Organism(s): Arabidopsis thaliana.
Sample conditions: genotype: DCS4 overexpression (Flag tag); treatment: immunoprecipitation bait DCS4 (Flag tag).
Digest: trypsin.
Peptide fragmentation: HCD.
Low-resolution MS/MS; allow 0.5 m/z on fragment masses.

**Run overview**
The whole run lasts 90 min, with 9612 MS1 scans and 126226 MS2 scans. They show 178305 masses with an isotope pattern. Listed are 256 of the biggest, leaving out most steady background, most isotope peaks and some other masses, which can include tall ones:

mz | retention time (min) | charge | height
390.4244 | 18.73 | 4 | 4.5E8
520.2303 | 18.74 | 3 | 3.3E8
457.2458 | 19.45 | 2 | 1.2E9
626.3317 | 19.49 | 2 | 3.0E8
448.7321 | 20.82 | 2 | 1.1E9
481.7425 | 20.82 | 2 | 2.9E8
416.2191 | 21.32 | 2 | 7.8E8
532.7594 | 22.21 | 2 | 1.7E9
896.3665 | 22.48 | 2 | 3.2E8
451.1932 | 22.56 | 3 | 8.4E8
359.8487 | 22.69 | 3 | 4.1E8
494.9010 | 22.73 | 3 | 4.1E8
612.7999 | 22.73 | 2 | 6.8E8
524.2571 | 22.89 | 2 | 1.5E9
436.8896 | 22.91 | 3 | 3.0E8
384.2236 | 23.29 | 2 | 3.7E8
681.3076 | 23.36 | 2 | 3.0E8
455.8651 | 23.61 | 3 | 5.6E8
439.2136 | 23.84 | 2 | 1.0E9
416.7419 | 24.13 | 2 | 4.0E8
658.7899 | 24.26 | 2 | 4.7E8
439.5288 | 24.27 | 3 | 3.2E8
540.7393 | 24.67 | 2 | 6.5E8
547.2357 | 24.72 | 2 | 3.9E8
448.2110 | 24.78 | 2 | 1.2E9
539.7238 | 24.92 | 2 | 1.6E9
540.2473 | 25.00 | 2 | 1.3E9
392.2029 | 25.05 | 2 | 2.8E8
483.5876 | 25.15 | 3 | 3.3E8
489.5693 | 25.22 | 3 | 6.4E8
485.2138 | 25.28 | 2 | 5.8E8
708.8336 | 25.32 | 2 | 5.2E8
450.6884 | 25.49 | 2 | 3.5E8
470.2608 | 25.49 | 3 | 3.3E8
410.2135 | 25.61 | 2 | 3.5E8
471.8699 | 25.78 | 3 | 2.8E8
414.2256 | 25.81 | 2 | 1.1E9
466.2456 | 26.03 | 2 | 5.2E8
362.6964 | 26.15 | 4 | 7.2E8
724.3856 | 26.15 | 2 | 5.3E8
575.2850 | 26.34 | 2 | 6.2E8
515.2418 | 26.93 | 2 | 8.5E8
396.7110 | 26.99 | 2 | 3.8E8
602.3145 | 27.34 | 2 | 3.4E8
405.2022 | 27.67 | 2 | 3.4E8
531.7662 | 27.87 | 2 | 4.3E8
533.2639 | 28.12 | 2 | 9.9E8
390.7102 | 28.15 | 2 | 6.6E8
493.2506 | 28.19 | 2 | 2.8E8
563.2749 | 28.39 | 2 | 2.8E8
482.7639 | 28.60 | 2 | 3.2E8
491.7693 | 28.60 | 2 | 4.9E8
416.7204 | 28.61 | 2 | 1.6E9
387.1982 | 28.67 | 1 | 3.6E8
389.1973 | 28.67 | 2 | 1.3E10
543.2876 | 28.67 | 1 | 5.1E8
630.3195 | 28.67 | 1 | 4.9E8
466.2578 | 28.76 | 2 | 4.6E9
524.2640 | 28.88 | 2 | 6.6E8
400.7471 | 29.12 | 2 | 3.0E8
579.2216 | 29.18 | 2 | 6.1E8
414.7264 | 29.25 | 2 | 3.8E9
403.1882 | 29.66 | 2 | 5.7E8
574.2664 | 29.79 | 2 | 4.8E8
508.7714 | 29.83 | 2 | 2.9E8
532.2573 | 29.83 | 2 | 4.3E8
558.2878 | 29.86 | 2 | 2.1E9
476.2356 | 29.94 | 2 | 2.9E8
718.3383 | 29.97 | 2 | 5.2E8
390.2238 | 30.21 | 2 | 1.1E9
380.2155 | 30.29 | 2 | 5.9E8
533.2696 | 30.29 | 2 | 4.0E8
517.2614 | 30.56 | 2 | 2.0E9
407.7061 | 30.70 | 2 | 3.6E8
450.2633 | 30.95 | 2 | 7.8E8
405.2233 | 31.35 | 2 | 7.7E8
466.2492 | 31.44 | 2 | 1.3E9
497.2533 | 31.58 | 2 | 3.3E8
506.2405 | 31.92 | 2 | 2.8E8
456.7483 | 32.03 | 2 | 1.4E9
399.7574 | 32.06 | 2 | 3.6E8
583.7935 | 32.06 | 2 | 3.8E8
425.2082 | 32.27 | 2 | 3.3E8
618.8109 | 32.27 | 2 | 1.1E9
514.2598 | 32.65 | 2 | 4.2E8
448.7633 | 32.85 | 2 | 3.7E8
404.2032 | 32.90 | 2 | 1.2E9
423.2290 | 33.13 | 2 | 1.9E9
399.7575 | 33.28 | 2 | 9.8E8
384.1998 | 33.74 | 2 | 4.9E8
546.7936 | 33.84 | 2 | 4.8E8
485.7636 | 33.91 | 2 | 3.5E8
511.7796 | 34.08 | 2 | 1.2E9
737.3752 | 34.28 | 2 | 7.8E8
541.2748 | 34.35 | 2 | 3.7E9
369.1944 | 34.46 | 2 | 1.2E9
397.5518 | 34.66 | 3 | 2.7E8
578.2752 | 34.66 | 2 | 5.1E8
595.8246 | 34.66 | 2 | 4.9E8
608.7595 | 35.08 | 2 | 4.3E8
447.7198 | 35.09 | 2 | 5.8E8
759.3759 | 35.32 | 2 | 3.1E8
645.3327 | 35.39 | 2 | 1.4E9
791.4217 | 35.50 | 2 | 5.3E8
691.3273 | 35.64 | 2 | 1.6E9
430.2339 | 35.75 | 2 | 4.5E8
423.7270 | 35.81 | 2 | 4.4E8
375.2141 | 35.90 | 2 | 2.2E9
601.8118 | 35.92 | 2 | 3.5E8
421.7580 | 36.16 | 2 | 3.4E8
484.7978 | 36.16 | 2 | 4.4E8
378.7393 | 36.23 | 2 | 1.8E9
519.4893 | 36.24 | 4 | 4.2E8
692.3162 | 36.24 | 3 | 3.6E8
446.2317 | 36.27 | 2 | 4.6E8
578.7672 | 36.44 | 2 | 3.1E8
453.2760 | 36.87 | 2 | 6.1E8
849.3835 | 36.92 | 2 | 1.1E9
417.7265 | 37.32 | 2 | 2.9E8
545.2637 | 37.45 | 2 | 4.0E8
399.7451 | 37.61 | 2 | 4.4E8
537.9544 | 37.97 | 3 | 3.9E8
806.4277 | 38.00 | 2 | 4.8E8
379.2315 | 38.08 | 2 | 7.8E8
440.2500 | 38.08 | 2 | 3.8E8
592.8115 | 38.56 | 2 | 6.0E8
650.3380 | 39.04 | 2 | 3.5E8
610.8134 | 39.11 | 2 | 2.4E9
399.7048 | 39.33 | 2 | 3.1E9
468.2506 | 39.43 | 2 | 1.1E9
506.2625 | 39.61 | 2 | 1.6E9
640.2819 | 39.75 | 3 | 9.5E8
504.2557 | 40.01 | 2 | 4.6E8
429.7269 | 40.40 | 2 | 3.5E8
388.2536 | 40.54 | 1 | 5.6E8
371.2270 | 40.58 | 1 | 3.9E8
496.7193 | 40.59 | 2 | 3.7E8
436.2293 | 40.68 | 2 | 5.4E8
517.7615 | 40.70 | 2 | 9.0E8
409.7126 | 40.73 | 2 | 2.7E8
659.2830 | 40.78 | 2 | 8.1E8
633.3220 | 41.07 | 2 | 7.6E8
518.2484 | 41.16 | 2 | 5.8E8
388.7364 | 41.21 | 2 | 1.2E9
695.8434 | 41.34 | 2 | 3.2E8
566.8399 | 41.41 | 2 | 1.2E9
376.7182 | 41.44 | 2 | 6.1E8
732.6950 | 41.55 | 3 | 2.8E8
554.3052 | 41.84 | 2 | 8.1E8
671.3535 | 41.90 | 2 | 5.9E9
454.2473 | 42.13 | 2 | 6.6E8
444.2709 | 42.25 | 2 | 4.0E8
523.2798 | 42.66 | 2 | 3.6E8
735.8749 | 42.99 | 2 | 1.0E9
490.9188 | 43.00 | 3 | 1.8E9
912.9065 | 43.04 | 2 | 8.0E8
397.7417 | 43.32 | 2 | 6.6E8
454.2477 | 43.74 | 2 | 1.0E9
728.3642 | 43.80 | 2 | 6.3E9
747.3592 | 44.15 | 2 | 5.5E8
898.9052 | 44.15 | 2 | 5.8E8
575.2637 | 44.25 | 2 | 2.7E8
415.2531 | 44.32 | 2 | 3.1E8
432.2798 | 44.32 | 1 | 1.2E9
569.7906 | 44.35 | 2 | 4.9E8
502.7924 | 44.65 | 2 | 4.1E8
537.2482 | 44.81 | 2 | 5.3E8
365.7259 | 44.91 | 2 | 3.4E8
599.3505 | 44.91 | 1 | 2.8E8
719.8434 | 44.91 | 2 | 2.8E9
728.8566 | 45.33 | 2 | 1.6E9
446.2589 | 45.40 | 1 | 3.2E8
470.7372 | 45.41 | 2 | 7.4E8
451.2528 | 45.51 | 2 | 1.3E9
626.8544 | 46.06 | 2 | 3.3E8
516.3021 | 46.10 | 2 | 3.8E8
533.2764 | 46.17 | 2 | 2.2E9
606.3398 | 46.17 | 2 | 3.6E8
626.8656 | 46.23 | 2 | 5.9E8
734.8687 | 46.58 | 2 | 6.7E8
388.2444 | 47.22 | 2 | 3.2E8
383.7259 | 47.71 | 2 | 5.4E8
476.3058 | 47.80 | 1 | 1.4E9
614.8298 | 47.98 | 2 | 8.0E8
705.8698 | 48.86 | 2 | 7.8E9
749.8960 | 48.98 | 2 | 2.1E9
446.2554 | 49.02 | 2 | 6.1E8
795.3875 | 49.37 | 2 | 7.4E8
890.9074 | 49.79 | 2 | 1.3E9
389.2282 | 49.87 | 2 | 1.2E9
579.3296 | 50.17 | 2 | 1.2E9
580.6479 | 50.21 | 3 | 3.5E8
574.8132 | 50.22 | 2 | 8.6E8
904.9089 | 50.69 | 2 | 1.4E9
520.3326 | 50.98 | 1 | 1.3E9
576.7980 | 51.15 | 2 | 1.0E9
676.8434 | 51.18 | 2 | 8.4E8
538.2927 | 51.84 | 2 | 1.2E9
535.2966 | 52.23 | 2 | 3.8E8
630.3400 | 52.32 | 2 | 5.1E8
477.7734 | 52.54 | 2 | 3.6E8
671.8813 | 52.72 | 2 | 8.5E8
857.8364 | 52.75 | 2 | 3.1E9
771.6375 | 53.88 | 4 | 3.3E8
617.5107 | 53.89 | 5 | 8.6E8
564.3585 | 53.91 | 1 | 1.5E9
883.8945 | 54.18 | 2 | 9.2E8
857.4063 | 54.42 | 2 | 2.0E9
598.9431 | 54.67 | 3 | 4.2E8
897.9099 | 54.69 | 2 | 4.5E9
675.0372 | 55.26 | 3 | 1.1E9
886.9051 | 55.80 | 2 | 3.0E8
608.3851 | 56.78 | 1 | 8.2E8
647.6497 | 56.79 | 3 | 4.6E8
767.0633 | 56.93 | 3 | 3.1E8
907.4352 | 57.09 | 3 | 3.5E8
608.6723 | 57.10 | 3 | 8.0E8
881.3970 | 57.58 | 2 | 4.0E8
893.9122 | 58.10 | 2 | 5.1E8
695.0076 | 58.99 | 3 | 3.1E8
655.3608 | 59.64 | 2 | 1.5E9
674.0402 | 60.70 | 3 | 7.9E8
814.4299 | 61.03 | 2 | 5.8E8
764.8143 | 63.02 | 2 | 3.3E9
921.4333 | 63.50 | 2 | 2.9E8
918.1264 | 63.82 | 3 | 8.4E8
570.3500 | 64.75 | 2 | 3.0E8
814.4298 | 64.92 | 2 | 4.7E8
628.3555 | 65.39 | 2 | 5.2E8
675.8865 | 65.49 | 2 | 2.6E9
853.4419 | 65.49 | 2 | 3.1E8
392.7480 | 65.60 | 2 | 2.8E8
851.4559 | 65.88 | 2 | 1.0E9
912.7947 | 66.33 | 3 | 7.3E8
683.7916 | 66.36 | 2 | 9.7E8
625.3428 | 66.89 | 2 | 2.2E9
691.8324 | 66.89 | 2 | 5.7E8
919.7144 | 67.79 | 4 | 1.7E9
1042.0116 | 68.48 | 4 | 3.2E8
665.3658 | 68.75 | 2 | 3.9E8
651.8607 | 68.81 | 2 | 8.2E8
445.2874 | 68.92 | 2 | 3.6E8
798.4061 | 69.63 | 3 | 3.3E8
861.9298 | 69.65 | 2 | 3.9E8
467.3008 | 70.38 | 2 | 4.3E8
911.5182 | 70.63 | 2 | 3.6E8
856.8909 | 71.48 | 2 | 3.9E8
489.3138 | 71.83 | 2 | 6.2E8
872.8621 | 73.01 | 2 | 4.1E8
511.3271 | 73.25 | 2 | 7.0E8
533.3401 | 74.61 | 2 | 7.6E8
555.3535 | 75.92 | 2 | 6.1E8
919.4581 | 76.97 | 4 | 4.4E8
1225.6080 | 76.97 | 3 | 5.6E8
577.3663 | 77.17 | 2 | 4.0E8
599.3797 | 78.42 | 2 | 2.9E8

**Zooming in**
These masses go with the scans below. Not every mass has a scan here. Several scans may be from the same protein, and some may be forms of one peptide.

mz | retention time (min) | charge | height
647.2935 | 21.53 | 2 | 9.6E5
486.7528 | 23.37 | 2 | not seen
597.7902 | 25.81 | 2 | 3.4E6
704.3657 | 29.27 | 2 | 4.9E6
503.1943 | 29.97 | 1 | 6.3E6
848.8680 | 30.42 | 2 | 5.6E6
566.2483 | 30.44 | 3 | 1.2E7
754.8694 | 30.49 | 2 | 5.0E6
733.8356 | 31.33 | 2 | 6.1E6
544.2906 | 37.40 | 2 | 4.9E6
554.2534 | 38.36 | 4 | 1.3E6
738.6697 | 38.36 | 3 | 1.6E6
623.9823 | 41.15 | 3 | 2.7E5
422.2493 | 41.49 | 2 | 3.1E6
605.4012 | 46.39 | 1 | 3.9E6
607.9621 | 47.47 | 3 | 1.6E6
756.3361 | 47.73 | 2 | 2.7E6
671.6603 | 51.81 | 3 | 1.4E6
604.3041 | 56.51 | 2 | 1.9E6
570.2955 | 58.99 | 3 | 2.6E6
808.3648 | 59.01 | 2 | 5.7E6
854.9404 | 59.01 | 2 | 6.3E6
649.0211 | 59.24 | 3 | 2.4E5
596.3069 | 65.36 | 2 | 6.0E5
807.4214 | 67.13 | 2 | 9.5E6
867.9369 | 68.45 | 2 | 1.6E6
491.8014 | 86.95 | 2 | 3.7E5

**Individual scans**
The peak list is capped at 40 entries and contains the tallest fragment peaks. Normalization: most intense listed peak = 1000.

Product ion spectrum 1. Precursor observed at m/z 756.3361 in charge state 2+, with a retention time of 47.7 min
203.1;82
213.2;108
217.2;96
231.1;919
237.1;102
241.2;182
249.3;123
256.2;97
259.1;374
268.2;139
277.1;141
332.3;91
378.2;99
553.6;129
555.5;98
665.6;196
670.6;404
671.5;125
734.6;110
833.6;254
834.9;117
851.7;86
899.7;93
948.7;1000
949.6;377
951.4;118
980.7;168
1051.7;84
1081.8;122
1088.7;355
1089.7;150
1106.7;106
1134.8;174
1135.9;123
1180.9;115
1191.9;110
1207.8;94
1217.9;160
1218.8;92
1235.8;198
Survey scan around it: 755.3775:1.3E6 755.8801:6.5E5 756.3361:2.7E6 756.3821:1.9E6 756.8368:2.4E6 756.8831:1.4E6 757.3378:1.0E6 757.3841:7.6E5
Explained peaks: 277.1 [y2 +EE], 378.2 [y3 +T], 555.5 [b5], 670.6 [b6 +D], 833.6 [b7 +Y], 948.7 [b8 +D], 1134.8 [b9 +W], 1235.8 [b10 +T], 1207.8 [a10], 671.5 [b6 isotope], 949.6 [b8 isotope], 1135.9 [b9 isotope]
Peptide call: RVEVADYDWTEE - confident

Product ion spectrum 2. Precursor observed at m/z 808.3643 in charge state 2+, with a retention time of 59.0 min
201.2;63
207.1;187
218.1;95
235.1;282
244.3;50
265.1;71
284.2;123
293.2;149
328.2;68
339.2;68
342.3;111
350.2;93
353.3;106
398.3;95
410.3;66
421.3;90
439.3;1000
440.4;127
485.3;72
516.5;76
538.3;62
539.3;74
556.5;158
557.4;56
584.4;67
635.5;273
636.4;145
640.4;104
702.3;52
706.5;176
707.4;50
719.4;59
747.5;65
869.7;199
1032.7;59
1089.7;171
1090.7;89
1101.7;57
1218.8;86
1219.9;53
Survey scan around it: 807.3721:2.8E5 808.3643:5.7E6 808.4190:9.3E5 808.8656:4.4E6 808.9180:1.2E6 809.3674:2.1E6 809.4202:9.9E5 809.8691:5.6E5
Explained peaks: 342.3 [y2 +WH], 439.3 [y3 +P], 538.3 [y4 +V], 635.5 [y5 +P], 706.5 [y6 +A], 869.7 [y7 +Y], 1032.7 [y8 +Y], 1089.7 [y9 +G], 1218.8 [y10 +E], 235.1 [b2 +YA], 398.3 [b3 +Y], 584.4 [b5 +EG], 747.5 [b6 +Y], 421.3 [y3-H2O], 556.5 [a5], 719.4 [a6], 440.4 [y3 isotope], 636.4 [y5 isotope], 707.4 [y6 isotope], 1090.7 [y9 isotope], 1219.9 [y10 isotope]
Peptide call: YAYEGYYAPVPWH - confident

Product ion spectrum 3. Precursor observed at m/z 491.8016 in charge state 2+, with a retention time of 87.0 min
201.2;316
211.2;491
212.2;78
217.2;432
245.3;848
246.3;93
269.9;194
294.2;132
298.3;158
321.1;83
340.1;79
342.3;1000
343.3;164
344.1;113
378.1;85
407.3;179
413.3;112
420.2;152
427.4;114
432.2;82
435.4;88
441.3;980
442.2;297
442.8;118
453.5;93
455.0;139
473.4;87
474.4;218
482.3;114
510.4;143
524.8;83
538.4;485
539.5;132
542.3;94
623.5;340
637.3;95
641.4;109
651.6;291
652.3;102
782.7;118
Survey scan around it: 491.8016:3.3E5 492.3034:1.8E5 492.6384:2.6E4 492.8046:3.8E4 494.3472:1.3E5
Explained peaks: 245.3 [y2 +LL], 342.3 [y3 +P], 441.3 [y4 +V], 538.4 [y5 +P], 782.7 [y7 +PF], 201.2 [b2 +SL], 298.3 [b3 +P], 542.3 [b5 +FP], 641.4 [b6 +V], 427.4 [b4-H2O], 623.5 [b6-H2O], 442.2 [y4 isotope], 539.5 [y5 isotope]
Peptide call: SLPFPVPLL - confident

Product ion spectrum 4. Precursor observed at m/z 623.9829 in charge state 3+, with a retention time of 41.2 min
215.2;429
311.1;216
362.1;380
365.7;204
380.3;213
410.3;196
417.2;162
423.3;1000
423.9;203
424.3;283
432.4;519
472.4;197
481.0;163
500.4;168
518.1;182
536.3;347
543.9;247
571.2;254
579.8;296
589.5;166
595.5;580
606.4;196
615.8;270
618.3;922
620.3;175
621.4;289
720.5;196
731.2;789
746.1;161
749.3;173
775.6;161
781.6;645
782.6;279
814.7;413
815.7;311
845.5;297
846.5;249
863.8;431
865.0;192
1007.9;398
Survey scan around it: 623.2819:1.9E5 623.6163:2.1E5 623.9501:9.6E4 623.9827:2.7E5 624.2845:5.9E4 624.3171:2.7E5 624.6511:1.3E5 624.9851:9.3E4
Explained peaks: 432.4 [y4], 595.5 [y5 +Y], 781.6 [y7 +SV], 1007.9 [y9 +PE], 746.1 [y13++], 814.7 [y14++ +H], 380.3 [b3 +ELH], 536.3 [b4 +R], 481.0 [b8++], 845.5 [b7-H2O], 215.2 [a2], 618.3 [parent-H2O+++], 782.6 [y7 isotope]
Peptide call: ELHRPDDPESVYATLK - confident

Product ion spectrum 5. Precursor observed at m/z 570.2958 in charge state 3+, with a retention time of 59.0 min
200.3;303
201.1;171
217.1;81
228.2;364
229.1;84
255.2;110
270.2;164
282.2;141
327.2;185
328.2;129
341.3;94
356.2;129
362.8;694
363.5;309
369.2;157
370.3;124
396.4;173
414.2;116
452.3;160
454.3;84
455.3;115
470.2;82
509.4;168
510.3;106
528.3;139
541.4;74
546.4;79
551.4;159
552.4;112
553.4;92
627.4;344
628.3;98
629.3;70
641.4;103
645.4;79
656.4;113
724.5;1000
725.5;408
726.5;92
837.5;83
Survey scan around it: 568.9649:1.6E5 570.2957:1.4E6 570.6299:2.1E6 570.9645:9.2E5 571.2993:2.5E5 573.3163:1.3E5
Explained peaks: 255.2 [y2 +VH], 356.2 [y3 +T], 455.3 [y4 +V], 627.4 [y6 +GD], 724.5 [y7 +P], 362.8 [y7++], 837.5 [y8 +L], 228.2 [b2 +NI], 327.2 [b3 +V], 414.2 [b4 +S], 656.4 [b6 +IE], 396.4 [b4-H2O], 509.4 [b5-H2O], 200.3 [a2], 628.3 [y6 isotope], 725.5 [y7 isotope]
Peptide call: NIVSIETDLPGDVTVH - confident

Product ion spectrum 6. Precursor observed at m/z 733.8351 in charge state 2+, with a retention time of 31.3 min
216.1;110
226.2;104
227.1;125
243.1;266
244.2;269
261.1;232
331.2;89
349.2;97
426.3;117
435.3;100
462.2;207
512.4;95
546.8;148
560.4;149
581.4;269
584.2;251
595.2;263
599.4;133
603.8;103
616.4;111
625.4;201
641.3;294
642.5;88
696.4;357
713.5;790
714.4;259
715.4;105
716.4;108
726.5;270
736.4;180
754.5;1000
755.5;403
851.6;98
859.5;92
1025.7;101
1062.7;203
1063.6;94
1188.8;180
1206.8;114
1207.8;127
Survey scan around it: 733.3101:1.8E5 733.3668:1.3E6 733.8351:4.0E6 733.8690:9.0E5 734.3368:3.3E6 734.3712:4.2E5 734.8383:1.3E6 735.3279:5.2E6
Explained peaks: 261.1 [y2 +QN], 616.4 [y6], 713.5 [y7 +P], 462.2 [b5], 625.4 [b6 +Y], 754.5 [b7 +E], 851.6 [b8 +P], 1062.7 [b10 +PN], 560.4 [b11++ +G], 1206.8 [b12 +S], 243.1 [y2-H2O], 244.2 [y2-NH3], 331.2 [y3-NH3], 599.4 [y6-NH3], 696.4 [y7-NH3], 736.4 [b7-H2O], 1188.8 [b12-H2O], 726.5 [a7], 714.4 [y7 isotope], 755.5 [b7 isotope], 1063.6 [b10 isotope]
Peptide call: IGPGHYEPPNGSQN - confident

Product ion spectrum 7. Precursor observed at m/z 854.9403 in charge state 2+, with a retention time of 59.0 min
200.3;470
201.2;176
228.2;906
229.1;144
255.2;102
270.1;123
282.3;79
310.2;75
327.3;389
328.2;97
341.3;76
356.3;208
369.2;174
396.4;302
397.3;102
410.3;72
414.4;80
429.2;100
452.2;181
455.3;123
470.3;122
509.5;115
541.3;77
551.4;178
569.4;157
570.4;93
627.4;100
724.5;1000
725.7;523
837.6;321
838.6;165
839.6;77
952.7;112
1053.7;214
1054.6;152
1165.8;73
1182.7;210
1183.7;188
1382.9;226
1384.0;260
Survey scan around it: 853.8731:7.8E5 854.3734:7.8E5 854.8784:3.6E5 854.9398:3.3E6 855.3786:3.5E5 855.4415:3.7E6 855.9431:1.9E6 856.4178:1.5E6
Same neutral mass as scan 5, in a different charge state and at about the same time. Recurring here: scan 5's b3, b4, y2, y3, y4, y6, y7 and y8.
Explained peaks: 255.2 [y2 +VH], 356.3 [y3 +T], 455.3 [y4 +V], 627.4 [y6 +GD], 724.5 [y7 +P], 837.6 [y8 +L], 952.7 [y9 +D], 1053.7 [y10 +T], 1182.7 [y11 +E], 1382.9 [y13 +SI], 228.2 [b2 +NI], 327.3 [b3 +V], 414.4 [b4 +S], 410.3 [y8-H2O++], 310.2 [b3-NH3], 396.4 [b4-H2O], 509.5 [b5-H2O], 200.3 [a2], 838.6 [y8 isotope], 1054.6 [y10 isotope], 1183.7 [y11 isotope]
Peptide call: NIVSIETDLPGDVTVH - confident

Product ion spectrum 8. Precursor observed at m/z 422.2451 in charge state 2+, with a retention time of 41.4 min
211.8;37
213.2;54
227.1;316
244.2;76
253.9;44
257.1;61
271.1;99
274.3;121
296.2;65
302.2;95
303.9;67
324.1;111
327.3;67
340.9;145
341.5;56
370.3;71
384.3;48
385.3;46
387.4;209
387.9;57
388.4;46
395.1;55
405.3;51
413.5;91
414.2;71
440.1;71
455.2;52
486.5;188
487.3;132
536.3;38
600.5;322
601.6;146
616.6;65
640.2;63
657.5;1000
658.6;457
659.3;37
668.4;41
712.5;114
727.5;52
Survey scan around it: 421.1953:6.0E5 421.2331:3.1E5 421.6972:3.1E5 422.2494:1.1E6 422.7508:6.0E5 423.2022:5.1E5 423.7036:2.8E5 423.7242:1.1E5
Explained peaks: 274.3 [y2 +VR], 387.4 [y3 +L], 486.5 [y4 +V], 600.5 [y5 +N], 657.5 [y6 +G], 244.2 [b2 +WG], 370.3 [y3-NH3], 413.5 [parent-H2O++], 601.6 [y5 isotope], 658.6 [y6 isotope]
Peptide call: WGNVLVR - confident

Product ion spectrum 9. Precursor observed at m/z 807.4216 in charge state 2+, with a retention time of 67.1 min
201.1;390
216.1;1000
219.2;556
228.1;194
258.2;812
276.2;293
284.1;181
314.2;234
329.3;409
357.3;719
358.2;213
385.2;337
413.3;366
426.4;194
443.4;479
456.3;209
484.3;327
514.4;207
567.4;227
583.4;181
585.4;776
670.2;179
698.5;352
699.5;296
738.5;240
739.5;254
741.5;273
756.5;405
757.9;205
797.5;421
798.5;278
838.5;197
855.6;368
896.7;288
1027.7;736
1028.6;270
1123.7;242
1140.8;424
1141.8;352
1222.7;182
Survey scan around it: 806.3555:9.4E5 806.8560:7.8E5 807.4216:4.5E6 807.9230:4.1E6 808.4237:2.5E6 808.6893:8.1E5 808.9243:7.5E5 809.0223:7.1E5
Explained peaks: 219.2 [y2 +TV], 276.2 [y3 +G], 216.1 [b2 +TN], 329.3 [b3 +L], 443.4 [b4 +N], 756.5 [b7 +PSE], 855.6 [b8 +V], 1027.7 [b10 +GD], 1140.8 [b11 +I], 456.3 [y5-H2O], 741.5 [y8-H2O], 426.4 [b4-NH3], 738.5 [b7-H2O], 739.5 [b7-NH3], 838.5 [b8-NH3], 1123.7 [b11-NH3], 1222.7 [b12-NH3], 1028.6 [b10 isotope], 1141.8 [b11 isotope]
Peptide call: TNLNPSEVGDIVVGTV - confident

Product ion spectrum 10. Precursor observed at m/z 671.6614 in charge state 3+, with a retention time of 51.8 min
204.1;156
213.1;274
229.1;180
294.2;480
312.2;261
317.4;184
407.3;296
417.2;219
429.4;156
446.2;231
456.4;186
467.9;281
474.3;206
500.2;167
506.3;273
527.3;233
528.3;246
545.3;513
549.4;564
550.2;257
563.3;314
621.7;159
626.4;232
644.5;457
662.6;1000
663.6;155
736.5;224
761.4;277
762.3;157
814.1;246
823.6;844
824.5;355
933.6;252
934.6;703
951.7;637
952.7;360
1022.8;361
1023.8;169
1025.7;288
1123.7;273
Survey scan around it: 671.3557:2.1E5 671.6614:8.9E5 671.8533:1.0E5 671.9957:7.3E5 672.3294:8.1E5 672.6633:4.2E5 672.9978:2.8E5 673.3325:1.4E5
Explained peaks: 294.2 [y2 +FK], 407.3 [y3 +I], 506.3 [y4 +V], 736.5 [y6 +DD], 823.6 [y7 +S], 951.7 [y8 +Q], 1022.8 [y9 +A], 1123.7 [y10 +T], 563.3 [b6], 662.6 [b7 +V], 446.2 [b9++ +VE], 933.6 [y8-H2O], 474.3 [b5-H2O], 545.3 [b6-H2O], 644.5 [b7-H2O], 761.4 [b8 or y14++], 663.6 [b7 isotope], 824.5 [y7 isotope], 952.7 [y8 isotope], 1023.8 [y9 isotope]
Peptide call: TSSDTAVVETAQSDDVIFK - confident

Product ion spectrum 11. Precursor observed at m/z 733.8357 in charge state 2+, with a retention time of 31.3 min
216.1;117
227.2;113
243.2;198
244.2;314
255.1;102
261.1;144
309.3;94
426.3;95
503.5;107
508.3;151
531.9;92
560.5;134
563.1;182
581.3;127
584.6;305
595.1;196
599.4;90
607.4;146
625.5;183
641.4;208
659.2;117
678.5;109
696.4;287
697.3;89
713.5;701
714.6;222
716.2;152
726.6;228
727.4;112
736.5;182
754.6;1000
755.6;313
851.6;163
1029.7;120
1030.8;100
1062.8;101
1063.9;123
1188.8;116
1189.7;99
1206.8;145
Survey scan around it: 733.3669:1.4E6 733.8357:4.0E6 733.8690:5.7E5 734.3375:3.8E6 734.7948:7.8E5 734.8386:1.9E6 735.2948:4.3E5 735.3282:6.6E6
Same precursor as scan 6 and at about the same time. Recurring here: scan 6's b6, b7, b8, b10, b11++, b12, y2 and y7.
Explained peaks: 261.1 [y2 +QN], 713.5 [y7], 625.5 [b6], 754.6 [b7 +E], 851.6 [b8 +P], 426.3 [b8++], 1062.8 [b10 +PN], 531.9 [b10++], 560.5 [b11++ +G], 1206.8 [b12 +S], 243.2 [y2-H2O], 244.2 [y2-NH3], 599.4 [y6-NH3], 563.1 [y10-H2O++], 607.4 [b6-H2O], 736.5 [b7-H2O], 714.6 [y7 isotope], 755.6 [b7 isotope]
Peptide call: IGPGHYEPPNGSQN - fairly confident

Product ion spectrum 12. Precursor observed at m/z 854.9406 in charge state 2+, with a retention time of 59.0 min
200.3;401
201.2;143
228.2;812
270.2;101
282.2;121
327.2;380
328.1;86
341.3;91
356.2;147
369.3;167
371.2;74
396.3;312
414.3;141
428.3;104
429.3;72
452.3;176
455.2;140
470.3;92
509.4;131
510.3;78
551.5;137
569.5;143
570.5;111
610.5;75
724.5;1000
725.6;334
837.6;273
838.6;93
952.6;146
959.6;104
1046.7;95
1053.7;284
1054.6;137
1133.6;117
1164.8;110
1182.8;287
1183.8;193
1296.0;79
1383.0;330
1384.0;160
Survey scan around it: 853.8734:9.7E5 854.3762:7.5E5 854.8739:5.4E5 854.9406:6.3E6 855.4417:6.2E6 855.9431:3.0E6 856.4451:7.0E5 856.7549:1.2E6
The same precursor as scan 7 and at about the same time. Recurring here: that scan's y3, y4, y7, y8, y9, y10, y11 and y13.
Explained peaks: 356.2 [y3 +TVH], 455.2 [y4 +V], 724.5 [y7 +PGD], 837.6 [y8 +L], 952.6 [y9 +D], 1053.7 [y10 +T], 1182.8 [y11 +E], 1296.0 [y12 +I], 1383.0 [y13 +S], 228.2 [b2 +NI], 327.2 [b3 +V], 414.3 [b4 +S], 610.5 [y6-NH3], 396.3 [b4-H2O], 509.4 [b5-H2O], 200.3 [a2], 725.6 [y7 isotope], 838.6 [y8 isotope], 1054.6 [y10 isotope], 1183.8 [y11 isotope], 1384.0 [y13 isotope]
Peptide call: NIVSIETDLPGDVTVH - confident

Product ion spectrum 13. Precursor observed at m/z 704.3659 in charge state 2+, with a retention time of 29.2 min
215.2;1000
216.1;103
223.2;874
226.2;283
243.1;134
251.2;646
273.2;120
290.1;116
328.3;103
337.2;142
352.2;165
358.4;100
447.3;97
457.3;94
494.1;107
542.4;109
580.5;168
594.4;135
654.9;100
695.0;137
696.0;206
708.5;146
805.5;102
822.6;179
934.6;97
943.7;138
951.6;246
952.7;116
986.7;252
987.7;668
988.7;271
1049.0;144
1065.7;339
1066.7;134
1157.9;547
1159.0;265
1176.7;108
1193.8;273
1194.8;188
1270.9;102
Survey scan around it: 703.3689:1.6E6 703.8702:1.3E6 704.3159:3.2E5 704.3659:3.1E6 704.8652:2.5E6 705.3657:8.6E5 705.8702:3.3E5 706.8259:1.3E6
Explained peaks: 215.2 [y2 +PV], 457.3 [y4 +NK], 943.7 [y8], 1157.9 [y10 +TL], 1270.9 [y11 +I], 251.2 [b2 +HI], 352.2 [b3 +T], 594.4 [b5 +LE], 708.5 [b6 +N], 822.6 [b7 +N], 951.6 [b8 +E], 1065.7 [b9 +N], 1193.8 [b10 +K], 447.3 [b4-H2O], 805.5 [b7-NH3], 934.6 [b8-NH3], 1176.7 [b10-NH3], 223.2 [a2], 952.7 [b8 isotope], 1066.7 [b9 isotope], 1159.0 [y10 isotope], 1194.8 [b10 isotope]
Peptide call: HITLENNENKPV - confident

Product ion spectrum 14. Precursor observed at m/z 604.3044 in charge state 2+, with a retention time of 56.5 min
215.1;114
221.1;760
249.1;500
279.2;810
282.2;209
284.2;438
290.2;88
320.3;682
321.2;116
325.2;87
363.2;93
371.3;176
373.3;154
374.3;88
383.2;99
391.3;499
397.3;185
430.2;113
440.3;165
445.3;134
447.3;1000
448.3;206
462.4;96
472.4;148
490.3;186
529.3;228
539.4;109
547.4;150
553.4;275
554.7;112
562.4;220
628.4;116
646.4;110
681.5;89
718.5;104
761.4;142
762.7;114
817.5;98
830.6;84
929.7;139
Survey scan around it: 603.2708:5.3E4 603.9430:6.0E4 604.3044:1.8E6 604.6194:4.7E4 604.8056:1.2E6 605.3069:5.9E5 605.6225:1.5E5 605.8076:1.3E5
Explained peaks: 279.2 [y2 +IM(ox)], 447.3 [y4 +PA], 562.4 [y5 +D], 718.5 [y7 +GV], 817.5 [y8 +V], 249.1 [b2 +TF], 320.3 [b3 +A], 391.3 [b4 +A], 490.3 [b5 +V], 547.4 [b6 +G], 646.4 [b7 +V], 761.4 [b8 +D], 373.3 [b4-H2O], 472.4 [b5-H2O], 529.3 [b6-H2O], 628.4 [b7-H2O], 221.1 [a2], 363.2 [a4], 462.4 [a5], 448.3 [y4 isotope]
Peptide call: TFAAVGVDPAIM(ox) - confident

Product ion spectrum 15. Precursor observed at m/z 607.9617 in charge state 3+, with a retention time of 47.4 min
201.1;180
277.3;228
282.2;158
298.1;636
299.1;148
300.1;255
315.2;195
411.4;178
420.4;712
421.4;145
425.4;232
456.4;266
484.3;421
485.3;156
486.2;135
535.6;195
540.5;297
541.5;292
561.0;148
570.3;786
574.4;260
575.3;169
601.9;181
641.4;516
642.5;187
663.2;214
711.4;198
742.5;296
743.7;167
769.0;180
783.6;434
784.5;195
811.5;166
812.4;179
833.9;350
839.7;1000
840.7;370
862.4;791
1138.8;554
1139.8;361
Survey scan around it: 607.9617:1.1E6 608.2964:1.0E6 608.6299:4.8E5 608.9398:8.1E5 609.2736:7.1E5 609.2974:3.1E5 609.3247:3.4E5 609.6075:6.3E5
Explained peaks: 425.4 [y3 +IHR], 540.5 [y4 +D], 641.4 [y5 +T], 742.5 [y6 +T], 839.7 [y7 +P], 420.4 [y7++], 1138.8 [y10 +PSD], 570.3 [y10++], 663.2 [y11++ +W], 811.5 [y14++ +PAE], 201.1 [b2 +SL], 561.0 [y10-H2O++], 642.5 [y5 isotope], 743.7 [y6 isotope], 840.7 [y7 isotope], 1139.8 [y10 isotope]
Peptide call: SLPAEWPSDPTTDIHR - confident

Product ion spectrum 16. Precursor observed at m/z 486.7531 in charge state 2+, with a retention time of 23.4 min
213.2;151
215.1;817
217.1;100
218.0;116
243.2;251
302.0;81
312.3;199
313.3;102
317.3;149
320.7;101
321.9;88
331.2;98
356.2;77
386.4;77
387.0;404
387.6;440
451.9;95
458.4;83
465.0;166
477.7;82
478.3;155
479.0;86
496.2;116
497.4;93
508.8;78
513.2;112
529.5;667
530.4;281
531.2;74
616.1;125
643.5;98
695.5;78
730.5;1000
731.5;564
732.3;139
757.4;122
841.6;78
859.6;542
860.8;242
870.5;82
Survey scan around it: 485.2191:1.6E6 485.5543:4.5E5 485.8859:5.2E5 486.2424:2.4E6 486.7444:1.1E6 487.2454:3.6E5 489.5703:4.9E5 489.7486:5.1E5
Explained peaks: 218.0 [y2 +AK], 317.3 [y3 +V], 529.5 [y5 +PD], 643.5 [y6 +N], 730.5 [y7 +S], 859.6 [y8 +E], 243.2 [b2 +LE], 841.6 [y8-H2O], 312.3 [b3-H2O], 215.1 [a2], 477.7 [parent-H2O++], 530.4 [y5 isotope], 731.5 [y7 isotope], 860.8 [y8 isotope]
Peptide call: LESNPDVAK - confident

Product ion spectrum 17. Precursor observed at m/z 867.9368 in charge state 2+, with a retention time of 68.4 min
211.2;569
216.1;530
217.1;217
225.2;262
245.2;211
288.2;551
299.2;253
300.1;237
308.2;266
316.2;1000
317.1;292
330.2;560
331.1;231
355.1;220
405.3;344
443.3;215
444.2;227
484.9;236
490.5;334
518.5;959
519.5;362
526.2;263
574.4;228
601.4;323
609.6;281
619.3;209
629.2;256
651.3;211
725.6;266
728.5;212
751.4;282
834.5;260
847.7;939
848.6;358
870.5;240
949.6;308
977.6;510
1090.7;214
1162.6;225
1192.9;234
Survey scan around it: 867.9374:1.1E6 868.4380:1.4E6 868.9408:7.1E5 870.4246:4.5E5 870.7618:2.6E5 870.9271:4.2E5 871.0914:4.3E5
Explained peaks: 330.2 [y3 +PLT], 443.3 [y4 +L], 847.7 [y8], 1192.9 [y11 +DET], 316.2 [b2 +WE], 619.3 [y6-H2O], 526.2 [b4-NH3], 870.5 [b7-H2O], 288.2 [a2], 848.6 [y8 isotope]
Peptide call: WELNDETPLGHLPLT - fairly confident

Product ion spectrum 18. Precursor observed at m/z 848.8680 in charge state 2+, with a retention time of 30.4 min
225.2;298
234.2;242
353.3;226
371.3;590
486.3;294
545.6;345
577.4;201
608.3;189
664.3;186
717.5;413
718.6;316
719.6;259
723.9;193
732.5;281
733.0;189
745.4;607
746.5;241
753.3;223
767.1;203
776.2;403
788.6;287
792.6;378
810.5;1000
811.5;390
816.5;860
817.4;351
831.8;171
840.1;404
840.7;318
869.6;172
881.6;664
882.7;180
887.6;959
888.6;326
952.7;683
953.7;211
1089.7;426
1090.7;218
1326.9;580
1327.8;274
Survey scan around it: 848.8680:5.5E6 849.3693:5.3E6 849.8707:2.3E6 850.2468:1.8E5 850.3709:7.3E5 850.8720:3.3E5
Explained peaks: 234.2 [y2 +SQ], 371.3 [y3 +H], 486.3 [y4 +D], 810.5 [y7 +PNI], 881.6 [y8 +A], 952.7 [y9 +A], 1089.7 [y10 +H], 545.6 [y10++], 608.3 [b6], 745.4 [b7 +H], 816.5 [b8 +A], 887.6 [b9 +A], 1326.9 [b13], 732.5 [b14++ +H], 776.2 [b15++ +S], 353.3 [y3-H2O], 869.6 [b9-H2O], 767.1 [b15-H2O++], 717.5 [a7], 840.1 [parent-H2O++], 746.5 [b7 isotope], 811.5 [y7 isotope], 817.4 [b8 isotope], 882.7 [y8 isotope], 888.6 [b9 isotope], 953.7 [y9 isotope], 1090.7 [y10 isotope], 1327.8 [b13 isotope]
Peptide call: SSGDNFHAAPNIDHSQ - confident

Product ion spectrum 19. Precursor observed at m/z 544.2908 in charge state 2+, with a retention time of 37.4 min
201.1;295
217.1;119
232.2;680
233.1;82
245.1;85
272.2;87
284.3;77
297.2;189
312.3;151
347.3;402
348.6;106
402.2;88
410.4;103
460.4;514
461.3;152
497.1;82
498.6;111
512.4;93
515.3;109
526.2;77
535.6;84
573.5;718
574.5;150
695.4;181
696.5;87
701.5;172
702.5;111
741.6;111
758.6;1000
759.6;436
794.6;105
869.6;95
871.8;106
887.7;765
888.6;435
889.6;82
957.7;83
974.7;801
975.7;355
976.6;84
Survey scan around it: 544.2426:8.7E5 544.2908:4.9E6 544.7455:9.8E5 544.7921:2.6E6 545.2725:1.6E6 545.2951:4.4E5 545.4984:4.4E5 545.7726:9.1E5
Explained peaks: 232.2 [y2 +GR], 347.3 [y3 +D], 460.4 [y4 +I], 573.5 [y5 +L], 701.5 [y6 +Q], 758.6 [y7 +G], 887.7 [y8 +E], 974.7 [y9 +S], 201.1 [b2 +LS], 515.3 [b5 +EGQ], 741.6 [b7 +LI], 869.6 [y8-H2O], 312.3 [b3-H2O], 535.6 [parent-H2O++], 461.3 [y4 isotope], 574.5 [y5 isotope], 759.6 [y7 isotope], 888.6 [y8 isotope], 975.7 [y9 isotope]
Peptide call: LSEGQLIDGR - confident

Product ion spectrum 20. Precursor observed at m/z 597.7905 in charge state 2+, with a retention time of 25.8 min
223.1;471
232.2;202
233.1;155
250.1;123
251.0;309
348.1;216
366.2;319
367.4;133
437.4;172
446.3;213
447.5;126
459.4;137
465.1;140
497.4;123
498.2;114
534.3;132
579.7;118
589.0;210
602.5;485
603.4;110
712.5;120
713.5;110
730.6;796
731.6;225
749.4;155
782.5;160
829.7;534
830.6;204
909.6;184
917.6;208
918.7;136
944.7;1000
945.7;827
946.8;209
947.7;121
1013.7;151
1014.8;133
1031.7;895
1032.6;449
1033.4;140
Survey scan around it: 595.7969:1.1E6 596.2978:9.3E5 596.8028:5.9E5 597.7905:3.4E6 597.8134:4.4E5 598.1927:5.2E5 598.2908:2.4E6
Explained peaks: 250.1 [y3 +SGS], 446.3 [y5 +PV], 602.5 [y6 +R], 730.6 [y7 +Q], 829.7 [y8 +V], 944.7 [y9 +D], 1031.7 [y10 +S], 251.0 [b2 +YS], 749.4 [b6], 232.2 [y3-H2O], 712.5 [y7-H2O], 1013.7 [y10-H2O], 348.1 [b3-H2O], 223.1 [a2], 437.4 [a4], 366.2 [b3 or y7++], 589.0 [parent-H2O++], 603.4 [y6 isotope], 731.6 [y7 isotope], 830.6 [y8 isotope]
Peptide call: YSDVQRPVSGS - confident

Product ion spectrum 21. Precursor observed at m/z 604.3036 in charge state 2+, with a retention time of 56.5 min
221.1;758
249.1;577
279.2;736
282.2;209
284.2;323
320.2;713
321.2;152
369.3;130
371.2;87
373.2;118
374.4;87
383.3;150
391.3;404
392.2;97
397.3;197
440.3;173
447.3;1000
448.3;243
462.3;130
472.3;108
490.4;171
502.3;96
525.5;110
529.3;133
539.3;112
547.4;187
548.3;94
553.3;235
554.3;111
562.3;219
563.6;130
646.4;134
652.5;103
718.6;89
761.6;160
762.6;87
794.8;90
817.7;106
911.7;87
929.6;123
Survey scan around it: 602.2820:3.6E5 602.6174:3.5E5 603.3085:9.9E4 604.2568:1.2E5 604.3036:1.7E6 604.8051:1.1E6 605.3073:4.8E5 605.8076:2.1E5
Same precursor as scan 14 and at about the same time. Shared peaks include that scan's b4, b5, b6, b7, b8, y2, y4 and y5.
Explained peaks: 279.2 [y2 +IM(ox)], 447.3 [y4 +PA], 562.3 [y5 +D], 249.1 [b2 +TF], 320.2 [b3 +A], 391.3 [b4 +A], 490.4 [b5 +V], 547.4 [b6 +G], 646.4 [b7 +V], 761.6 [b8 +D], 929.6 [b10 +PA], 373.2 [b4-H2O], 472.3 [b5-H2O], 529.3 [b6-H2O], 221.1 [a2], 462.3 [a5], 392.2 [b4 isotope], 448.3 [y4 isotope], 762.6 [b8 isotope]
Peptide call: TFAAVGVDPAIM(ox) - confident

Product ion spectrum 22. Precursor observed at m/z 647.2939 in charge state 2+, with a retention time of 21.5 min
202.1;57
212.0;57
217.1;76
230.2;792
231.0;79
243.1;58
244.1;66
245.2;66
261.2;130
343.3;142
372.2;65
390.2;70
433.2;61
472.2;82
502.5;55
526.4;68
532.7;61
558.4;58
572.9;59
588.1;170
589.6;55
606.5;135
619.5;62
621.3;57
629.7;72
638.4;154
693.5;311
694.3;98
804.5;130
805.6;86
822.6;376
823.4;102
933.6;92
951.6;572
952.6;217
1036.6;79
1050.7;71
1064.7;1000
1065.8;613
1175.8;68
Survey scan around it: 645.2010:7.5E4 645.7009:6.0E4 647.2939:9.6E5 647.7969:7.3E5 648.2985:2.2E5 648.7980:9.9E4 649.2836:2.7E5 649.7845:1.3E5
Explained peaks: 261.2 [y2 +NK], 390.2 [y3 +E], 606.5 [y5 +SE], 693.5 [y6 +S], 822.6 [y7 +E], 951.6 [y8 +E], 1064.7 [y9 +L], 230.2 [b2 +TQ], 343.3 [b3 +L], 472.2 [b4 +E], 372.2 [y3-H2O], 502.5 [y4-NH3], 804.5 [y7-H2O], 933.6 [y8-H2O], 588.1 [y10-H2O++], 212.0 [b2-H2O], 202.1 [a2], 638.4 [parent-H2O++], 694.3 [y6 isotope], 805.6 [y7-H2O isotope], 823.4 [y7 isotope], 952.6 [y8 isotope], 1065.8 [y9 isotope]
Peptide call: TQLEESSEENK - confident

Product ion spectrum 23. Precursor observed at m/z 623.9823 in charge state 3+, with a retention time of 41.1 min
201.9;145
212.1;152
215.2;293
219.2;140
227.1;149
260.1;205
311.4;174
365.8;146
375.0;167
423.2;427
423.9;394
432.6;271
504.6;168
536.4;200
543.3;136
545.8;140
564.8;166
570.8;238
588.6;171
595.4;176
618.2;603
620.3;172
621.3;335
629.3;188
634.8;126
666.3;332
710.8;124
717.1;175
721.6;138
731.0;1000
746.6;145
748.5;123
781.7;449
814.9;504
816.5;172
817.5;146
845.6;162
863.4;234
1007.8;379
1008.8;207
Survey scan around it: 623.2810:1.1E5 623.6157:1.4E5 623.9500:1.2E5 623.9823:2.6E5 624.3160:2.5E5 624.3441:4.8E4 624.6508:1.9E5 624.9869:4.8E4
Same precursor as scan 4 and at about the same time. Shared peaks include scan 4's b4, y5, y7 and y9.
Explained peaks: 260.1 [y2 +LK], 595.4 [y5 +YAT], 781.7 [y7 +SV], 1007.8 [y9 +PE], 504.6 [y9++], 536.4 [b4], 748.5 [b6 +PD], 375.0 [b6++], 863.4 [b7 +D], 845.6 [b7-H2O], 215.2 [a2], 432.6 [b7++ or y4], 618.2 [parent-H2O+++], 1008.8 [y9 isotope]
Peptide call: ELHRPDDPESVYATLK - confident

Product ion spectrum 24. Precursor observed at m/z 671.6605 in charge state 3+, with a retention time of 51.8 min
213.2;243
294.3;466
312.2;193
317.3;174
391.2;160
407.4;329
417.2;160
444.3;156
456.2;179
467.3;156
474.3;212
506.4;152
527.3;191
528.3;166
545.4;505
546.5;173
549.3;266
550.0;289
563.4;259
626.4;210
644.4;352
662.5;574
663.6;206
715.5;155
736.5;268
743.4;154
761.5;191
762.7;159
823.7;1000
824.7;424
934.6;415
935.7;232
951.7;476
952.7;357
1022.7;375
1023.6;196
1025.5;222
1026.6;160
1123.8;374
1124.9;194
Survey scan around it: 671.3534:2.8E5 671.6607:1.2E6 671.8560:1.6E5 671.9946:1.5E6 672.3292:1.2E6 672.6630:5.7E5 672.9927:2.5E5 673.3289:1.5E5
Same precursor as scan 10 and at about the same time. Recurring here: that scan's y2, y3, y4, y6, y7, y8, y9 and y10.
Explained peaks: 294.3 [y2 +FK], 407.4 [y3 +I], 506.4 [y4 +V], 736.5 [y6 +DD], 823.7 [y7 +S], 951.7 [y8 +Q], 1022.7 [y9 +A], 1123.8 [y10 +T], 391.2 [b4], 563.4 [b6 +TA], 662.5 [b7 +V], 474.3 [b5-H2O], 545.4 [b6-H2O], 644.4 [b7-H2O], 743.4 [b8-H2O], 761.5 [b8 or y14++], 546.5 [b6-H2O isotope], 663.6 [b7 isotope], 824.7 [y7 isotope], 952.7 [y8 isotope], 1023.6 [y9 isotope], 1124.9 [y10 isotope]
Peptide call: TSSDTAVVETAQSDDVIFK - confident

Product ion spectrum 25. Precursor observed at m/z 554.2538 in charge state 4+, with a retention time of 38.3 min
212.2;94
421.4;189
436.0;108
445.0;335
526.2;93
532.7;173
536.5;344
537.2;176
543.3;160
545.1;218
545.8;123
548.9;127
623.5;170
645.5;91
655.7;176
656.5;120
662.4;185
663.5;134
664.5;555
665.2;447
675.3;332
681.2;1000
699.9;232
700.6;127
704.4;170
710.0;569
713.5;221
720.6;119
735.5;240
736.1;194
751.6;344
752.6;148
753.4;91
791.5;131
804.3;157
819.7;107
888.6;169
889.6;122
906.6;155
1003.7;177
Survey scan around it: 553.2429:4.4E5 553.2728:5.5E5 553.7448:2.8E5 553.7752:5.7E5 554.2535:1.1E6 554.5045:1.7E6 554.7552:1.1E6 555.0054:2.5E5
Compared with scan 18, the neutral mass is about 517.26 Da heavier. Moved by the same mass, divided by the ion's charge: that scan's y2 to 751.6 (y6 here), y3 to 888.6 (y7 here), y4 to 1003.7 (y8 here), y10++ to 804.3 (y14++ here).
Explained peaks: 421.4 [y3 +FVR], 536.5 [y4 +D], 664.5 [y5 +Q], 751.6 [y6 +S], 888.6 [y7 +H], 445.0 [y7++], 1003.7 [y8 +D], 699.9 [y12++], 735.5 [y13++ +A], 804.3 [y14++ +H], 623.5 [y16+++ +NF], 710.0 [y19+++ +SGD], 752.6 [y6 isotope], 889.6 [y7 isotope]
Peptide call: SSGDNFHAAPNIDHSQDFVR - confident

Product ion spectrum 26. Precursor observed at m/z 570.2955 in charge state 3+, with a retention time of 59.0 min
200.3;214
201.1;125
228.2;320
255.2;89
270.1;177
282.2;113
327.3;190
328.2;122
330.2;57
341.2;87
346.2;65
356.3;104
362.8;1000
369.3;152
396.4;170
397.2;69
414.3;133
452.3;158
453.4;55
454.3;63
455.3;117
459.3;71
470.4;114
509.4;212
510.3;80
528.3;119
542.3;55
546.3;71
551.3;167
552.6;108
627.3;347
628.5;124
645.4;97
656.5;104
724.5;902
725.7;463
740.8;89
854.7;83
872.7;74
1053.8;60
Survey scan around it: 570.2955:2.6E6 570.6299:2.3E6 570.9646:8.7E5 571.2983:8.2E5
The same precursor as scan 5 and at about the same time. Shared peaks include scan 5's b4, b6, y2, y3, y4, y6, y7 and y7++.
Explained peaks: 255.2 [y2 +VH], 356.3 [y3 +T], 455.3 [y4 +V], 627.3 [y6 +GD], 724.5 [y7 +P], 362.8 [y7++], 228.2 [b2 +NI], 327.3 [b3 +V], 414.3 [b4 +S], 656.5 [b6 +IE], 872.7 [b8 +TD], 396.4 [b4-H2O], 509.4 [b5-H2O], 200.3 [a2], 628.5 [y6 isotope], 725.7 [y7 isotope]
Peptide call: NIVSIETDLPGDVTVH - confident

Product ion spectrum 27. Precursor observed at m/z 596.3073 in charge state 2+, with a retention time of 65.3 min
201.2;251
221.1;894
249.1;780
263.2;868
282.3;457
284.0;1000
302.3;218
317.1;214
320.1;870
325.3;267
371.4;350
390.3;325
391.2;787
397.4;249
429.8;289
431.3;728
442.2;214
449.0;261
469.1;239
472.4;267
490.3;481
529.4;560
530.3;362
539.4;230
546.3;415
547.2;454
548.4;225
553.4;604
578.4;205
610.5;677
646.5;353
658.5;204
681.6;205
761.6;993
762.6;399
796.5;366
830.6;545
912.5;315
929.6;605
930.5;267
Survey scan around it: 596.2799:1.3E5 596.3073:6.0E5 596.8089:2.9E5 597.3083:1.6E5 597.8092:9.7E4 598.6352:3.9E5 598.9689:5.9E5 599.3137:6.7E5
Compared with scan 21, this peptide measures about 15.99 Da lighter. The peaks in common include scan 21's b2, b3, b4, b5, b6, b7 and b10. Shifted by that mass: scan 21's y2 to 263.2, y4 to 431.3, y5 to 546.3.
Explained peaks: 263.2 [y2 +IM], 431.3 [y4 +PA], 546.3 [y5 +D], 249.1 [b2 +TF], 320.1 [b3 +A], 391.2 [b4 +A], 490.3 [b5 +V], 547.2 [b6 +G], 646.5 [b7 +V], 929.6 [b10 +DPA], 302.3 [b3-H2O], 472.4 [b5-H2O], 221.1 [a2], 930.5 [b10 isotope]
Peptide call: TFAAVGVDPAIM - confident

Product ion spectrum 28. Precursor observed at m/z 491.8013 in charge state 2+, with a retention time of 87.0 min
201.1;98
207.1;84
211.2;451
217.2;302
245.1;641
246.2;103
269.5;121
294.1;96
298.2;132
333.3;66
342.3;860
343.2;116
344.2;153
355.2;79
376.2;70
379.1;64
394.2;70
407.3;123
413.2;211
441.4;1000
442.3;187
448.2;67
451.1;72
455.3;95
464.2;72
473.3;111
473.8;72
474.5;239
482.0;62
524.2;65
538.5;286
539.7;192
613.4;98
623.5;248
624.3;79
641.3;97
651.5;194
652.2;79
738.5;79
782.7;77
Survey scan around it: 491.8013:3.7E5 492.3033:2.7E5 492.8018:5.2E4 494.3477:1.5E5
The same precursor as scan 3 and at about the same time. Recurring here: that scan's b2, b3, b6, y2, y3, y4 and y5.
Explained peaks: 245.1 [y2 +LL], 342.3 [y3 +P], 441.4 [y4 +V], 538.5 [y5 +P], 201.1 [b2 +SL], 298.2 [b3 +P], 641.3 [b6 +FPV], 738.5 [b7 +P], 524.2 [b5-H2O], 613.4 [a6], 442.3 [y4 isotope]
Peptide call: SLPFPVPLL - confident

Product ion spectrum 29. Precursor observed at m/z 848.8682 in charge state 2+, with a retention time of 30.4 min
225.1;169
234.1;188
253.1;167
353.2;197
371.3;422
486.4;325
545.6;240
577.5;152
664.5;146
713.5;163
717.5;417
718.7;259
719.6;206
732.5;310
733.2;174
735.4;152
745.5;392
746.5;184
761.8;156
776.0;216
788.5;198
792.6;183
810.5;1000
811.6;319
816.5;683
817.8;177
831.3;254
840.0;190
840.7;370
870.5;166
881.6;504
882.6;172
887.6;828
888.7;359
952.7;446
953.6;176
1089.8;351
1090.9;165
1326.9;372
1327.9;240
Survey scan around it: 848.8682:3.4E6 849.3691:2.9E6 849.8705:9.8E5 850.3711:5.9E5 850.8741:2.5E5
The same precursor as scan 18 and at about the same time. Shared peaks include that scan's b15++, y3, y4, y7, y8, y9, y10 and y10++.
Explained peaks: 371.3 [y3 +HSQ], 486.4 [y4 +D], 713.5 [y6 +NI], 810.5 [y7 +P], 881.6 [y8 +A], 952.7 [y9 +A], 1089.8 [y10 +H], 545.6 [y10++], 745.5 [b7], 816.5 [b8 +A], 887.6 [b9 +A], 1326.9 [b13], 732.5 [b14++ +H], 776.0 [b15++ +S], 792.6 [y7-H2O], 870.5 [b9-NH3], 717.5 [a7], 840.0 [parent-H2O++], 746.5 [b7 isotope], 811.6 [y7 isotope], 882.6 [y8 isotope], 888.7 [b9 isotope], 953.6 [y9 isotope], 1090.9 [y10 isotope], 1327.9 [b13 isotope]
Peptide call: SSGDNFHAAPNIDHSQ - confident

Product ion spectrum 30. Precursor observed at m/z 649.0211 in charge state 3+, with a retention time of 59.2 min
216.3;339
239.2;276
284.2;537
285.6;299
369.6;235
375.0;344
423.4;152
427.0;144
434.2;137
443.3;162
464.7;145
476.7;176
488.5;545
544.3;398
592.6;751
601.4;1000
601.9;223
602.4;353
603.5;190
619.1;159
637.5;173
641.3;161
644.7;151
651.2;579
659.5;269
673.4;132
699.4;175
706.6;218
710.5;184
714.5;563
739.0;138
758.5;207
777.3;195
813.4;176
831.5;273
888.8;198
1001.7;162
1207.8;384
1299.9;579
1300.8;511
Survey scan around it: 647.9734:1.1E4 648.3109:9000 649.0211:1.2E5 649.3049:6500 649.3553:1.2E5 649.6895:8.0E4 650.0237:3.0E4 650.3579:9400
Explained peaks: 375.0 [y3 +ISR], 488.5 [y4 +I], 601.4 [y5 +L], 544.3 [y9++], 601.9 [y10++ +D], 1299.9 [y11 +P], 434.2 [y11+++], 714.5 [y12++ +K], 476.7 [y12+++], 831.5 [y14++ +FS], 592.6 [y15+++ +L], 284.2 [b3 +GLL], 216.3 [b4++ +F], 1207.8 [b11], 1300.8 [y11 isotope]
Peptide call: GLLFSKPDSDFHLIISR - confident

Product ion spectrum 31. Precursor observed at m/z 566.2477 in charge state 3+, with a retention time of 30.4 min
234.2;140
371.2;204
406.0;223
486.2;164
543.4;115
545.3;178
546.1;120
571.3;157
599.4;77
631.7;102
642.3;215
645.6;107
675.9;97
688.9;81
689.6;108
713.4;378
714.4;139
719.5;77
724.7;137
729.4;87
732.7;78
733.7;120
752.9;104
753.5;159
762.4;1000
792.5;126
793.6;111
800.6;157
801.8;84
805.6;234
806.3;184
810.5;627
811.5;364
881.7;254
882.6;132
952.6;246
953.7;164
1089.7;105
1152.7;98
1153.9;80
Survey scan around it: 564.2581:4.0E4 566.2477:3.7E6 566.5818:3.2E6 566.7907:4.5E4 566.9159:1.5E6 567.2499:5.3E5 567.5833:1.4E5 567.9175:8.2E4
The same neutral mass as scan 18, at another charge and at about the same time. Shared peaks include scan 18's y2, y3, y4, y7, y8, y9, y10 and y10++.
Explained peaks: 234.2 [y2 +SQ], 371.2 [y3 +H], 486.2 [y4 +D], 599.4 [y5 +I], 713.4 [y6 +N], 810.5 [y7 +P], 406.0 [y7++], 881.7 [y8 +A], 952.6 [y9 +A], 1089.7 [y10 +H], 545.3 [y10++], 675.9 [y12++ +NF], 733.7 [y13++ +D], 805.6 [y15++ +SG], 732.7 [b14++], 792.5 [y7-H2O], 752.9 [y14-H2O++], 714.4 [y6 isotope], 811.5 [y7 isotope], 882.6 [y8 isotope], 953.7 [y9 isotope]
Peptide call: SSGDNFHAAPNIDHSQ - confident

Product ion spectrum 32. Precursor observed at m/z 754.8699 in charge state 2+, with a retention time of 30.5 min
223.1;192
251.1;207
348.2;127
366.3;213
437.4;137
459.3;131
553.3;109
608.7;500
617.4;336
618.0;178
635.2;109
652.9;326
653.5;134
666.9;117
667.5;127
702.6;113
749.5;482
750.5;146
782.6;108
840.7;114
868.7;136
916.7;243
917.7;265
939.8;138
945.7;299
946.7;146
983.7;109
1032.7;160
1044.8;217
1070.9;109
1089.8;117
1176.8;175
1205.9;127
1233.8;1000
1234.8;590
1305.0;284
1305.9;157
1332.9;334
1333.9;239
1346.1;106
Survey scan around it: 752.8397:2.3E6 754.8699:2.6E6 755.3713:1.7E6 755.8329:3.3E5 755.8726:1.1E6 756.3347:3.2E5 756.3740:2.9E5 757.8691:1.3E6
Compared with scan 20, the neutral mass is about 314.16 Da heavier. Shared peaks include that scan's b6. Moved by the same mass: scan 20's y6 to 916.7 (y10 here), y7 to 1044.8 (y11 here).
Explained peaks: 916.7 [y10], 1044.8 [y11 +Q], 366.3 [b3 +YSD], 749.5 [b6 +VQR], 945.7 [b8 +PV], 1032.7 [b9 +S], 1089.8 [b10 +G], 1176.8 [b11 +S], 1233.8 [b12 +G], 617.4 [b12++], 1332.9 [b13 +V], 702.6 [b14++ +A], 348.2 [b3-H2O], 223.1 [a2], 437.4 [a4], 917.7 [a8], 750.5 [b6 isotope], 946.7 [b8 isotope], 1234.8 [b12 isotope], 1333.9 [b13 isotope]
Peptide call: YSDVQRPVSGSGVAS - confident

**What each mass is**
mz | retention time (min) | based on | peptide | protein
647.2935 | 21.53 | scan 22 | TQLEESSEENK | At1g29470
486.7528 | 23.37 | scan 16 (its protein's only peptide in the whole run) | LESNPDVAK | At5g15980 (rests on one peptide)
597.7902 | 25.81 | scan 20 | YSDVQRPVSGS | ECT2
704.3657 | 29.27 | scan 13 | HITLENNENKPV | ECT2 (or a close relative)
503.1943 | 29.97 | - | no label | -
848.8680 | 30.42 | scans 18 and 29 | SSGDNFHAAPNIDHSQ | AMY3
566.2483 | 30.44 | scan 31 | SSGDNFHAAPNIDHSQ | AMY3
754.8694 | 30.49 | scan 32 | YSDVQRPVSGSGVAS | ECT2
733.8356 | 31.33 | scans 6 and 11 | IGPGHYEPPNGSQN | AMY3
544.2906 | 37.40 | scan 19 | LSEGQLIDGR | TIC55
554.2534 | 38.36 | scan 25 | SSGDNFHAAPNIDHSQDFVR | AMY3
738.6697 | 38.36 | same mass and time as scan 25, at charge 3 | SSGDNFHAAPNIDHSQDFVR | AMY3
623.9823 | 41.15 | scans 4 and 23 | ELHRPDDPESVYATLK | PA200
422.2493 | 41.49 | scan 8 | WGNVLVR | PA200
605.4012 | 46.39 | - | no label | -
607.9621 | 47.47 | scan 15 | SLPAEWPSDPTTDIHR | T10O22.24 (Q9LM23)
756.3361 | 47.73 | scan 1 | RVEVADYDWTEE | TIC55
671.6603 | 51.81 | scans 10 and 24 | TSSDTAVVETAQSDDVIFK | AMY3
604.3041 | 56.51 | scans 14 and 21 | TFAAVGVDPAIM(ox) | PED1
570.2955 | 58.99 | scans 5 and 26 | NIVSIETDLPGDVTVH | AMY3
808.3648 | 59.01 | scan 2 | YAYEGYYAPVPWH | ECT2
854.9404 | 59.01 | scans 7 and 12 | NIVSIETDLPGDVTVH | AMY3
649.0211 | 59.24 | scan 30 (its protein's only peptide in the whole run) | GLLFSKPDSDFHLIISR | HXXXD-type acyl-transferase family protein (A0A384L9F6) (rests on one peptide)
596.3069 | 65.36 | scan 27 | TFAAVGVDPAIM | PED1
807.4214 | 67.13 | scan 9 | TNLNPSEVGDIVVGTV | PED1
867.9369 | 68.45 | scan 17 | WELNDETPLGHLPLT | GUN4
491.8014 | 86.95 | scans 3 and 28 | SLPFPVPLL | T10O22.24 (Q9LM23)

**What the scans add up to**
- Scans 1 and 19: 2 peptides of Protein TIC 55, chloroplastic (TIC55, Q9SK50). These scans cover residues 76-87 and 136-145 of its 539 residues.
- Scans 2, 13, 20 and 32: 4 peptides of YTH domain-containing protein ECT2 (ECT2, Q9LJE5). These scans cover residues 243-255, 260-274 and 547-558 of its 667 residues. 1 of the peptides could also come from a close relative.
- Scans 3, 15 and 28: 2 peptides of T10O22.24 (Q9LM23). These scans cover residues 277-285 and 664-679 of its 1486 residues.
- Scans 4, 8 and 23: 2 peptides of Proteasome activator subunit 4 (PA200, F4JC97). These scans cover residues 32-47 and 91-97 of its 1811 residues.
- Scans 5, 6, 7, 10, 11, 12, 18, 24, 25, 26, 29 and 31: 5 peptides of Alpha-amylase 3, chloroplastic (AMY3, Q94A41). These scans cover residues 67-85, 291-306, 625-644 and 858-871 of its 887 residues.
- Scans 9, 14, 21 and 27: 2 peptides of 3-ketoacyl-CoA thiolase 2, peroxisomal (PED1, Q56WD9). These scans cover residues 90-105 and 322-333 of its 462 residues.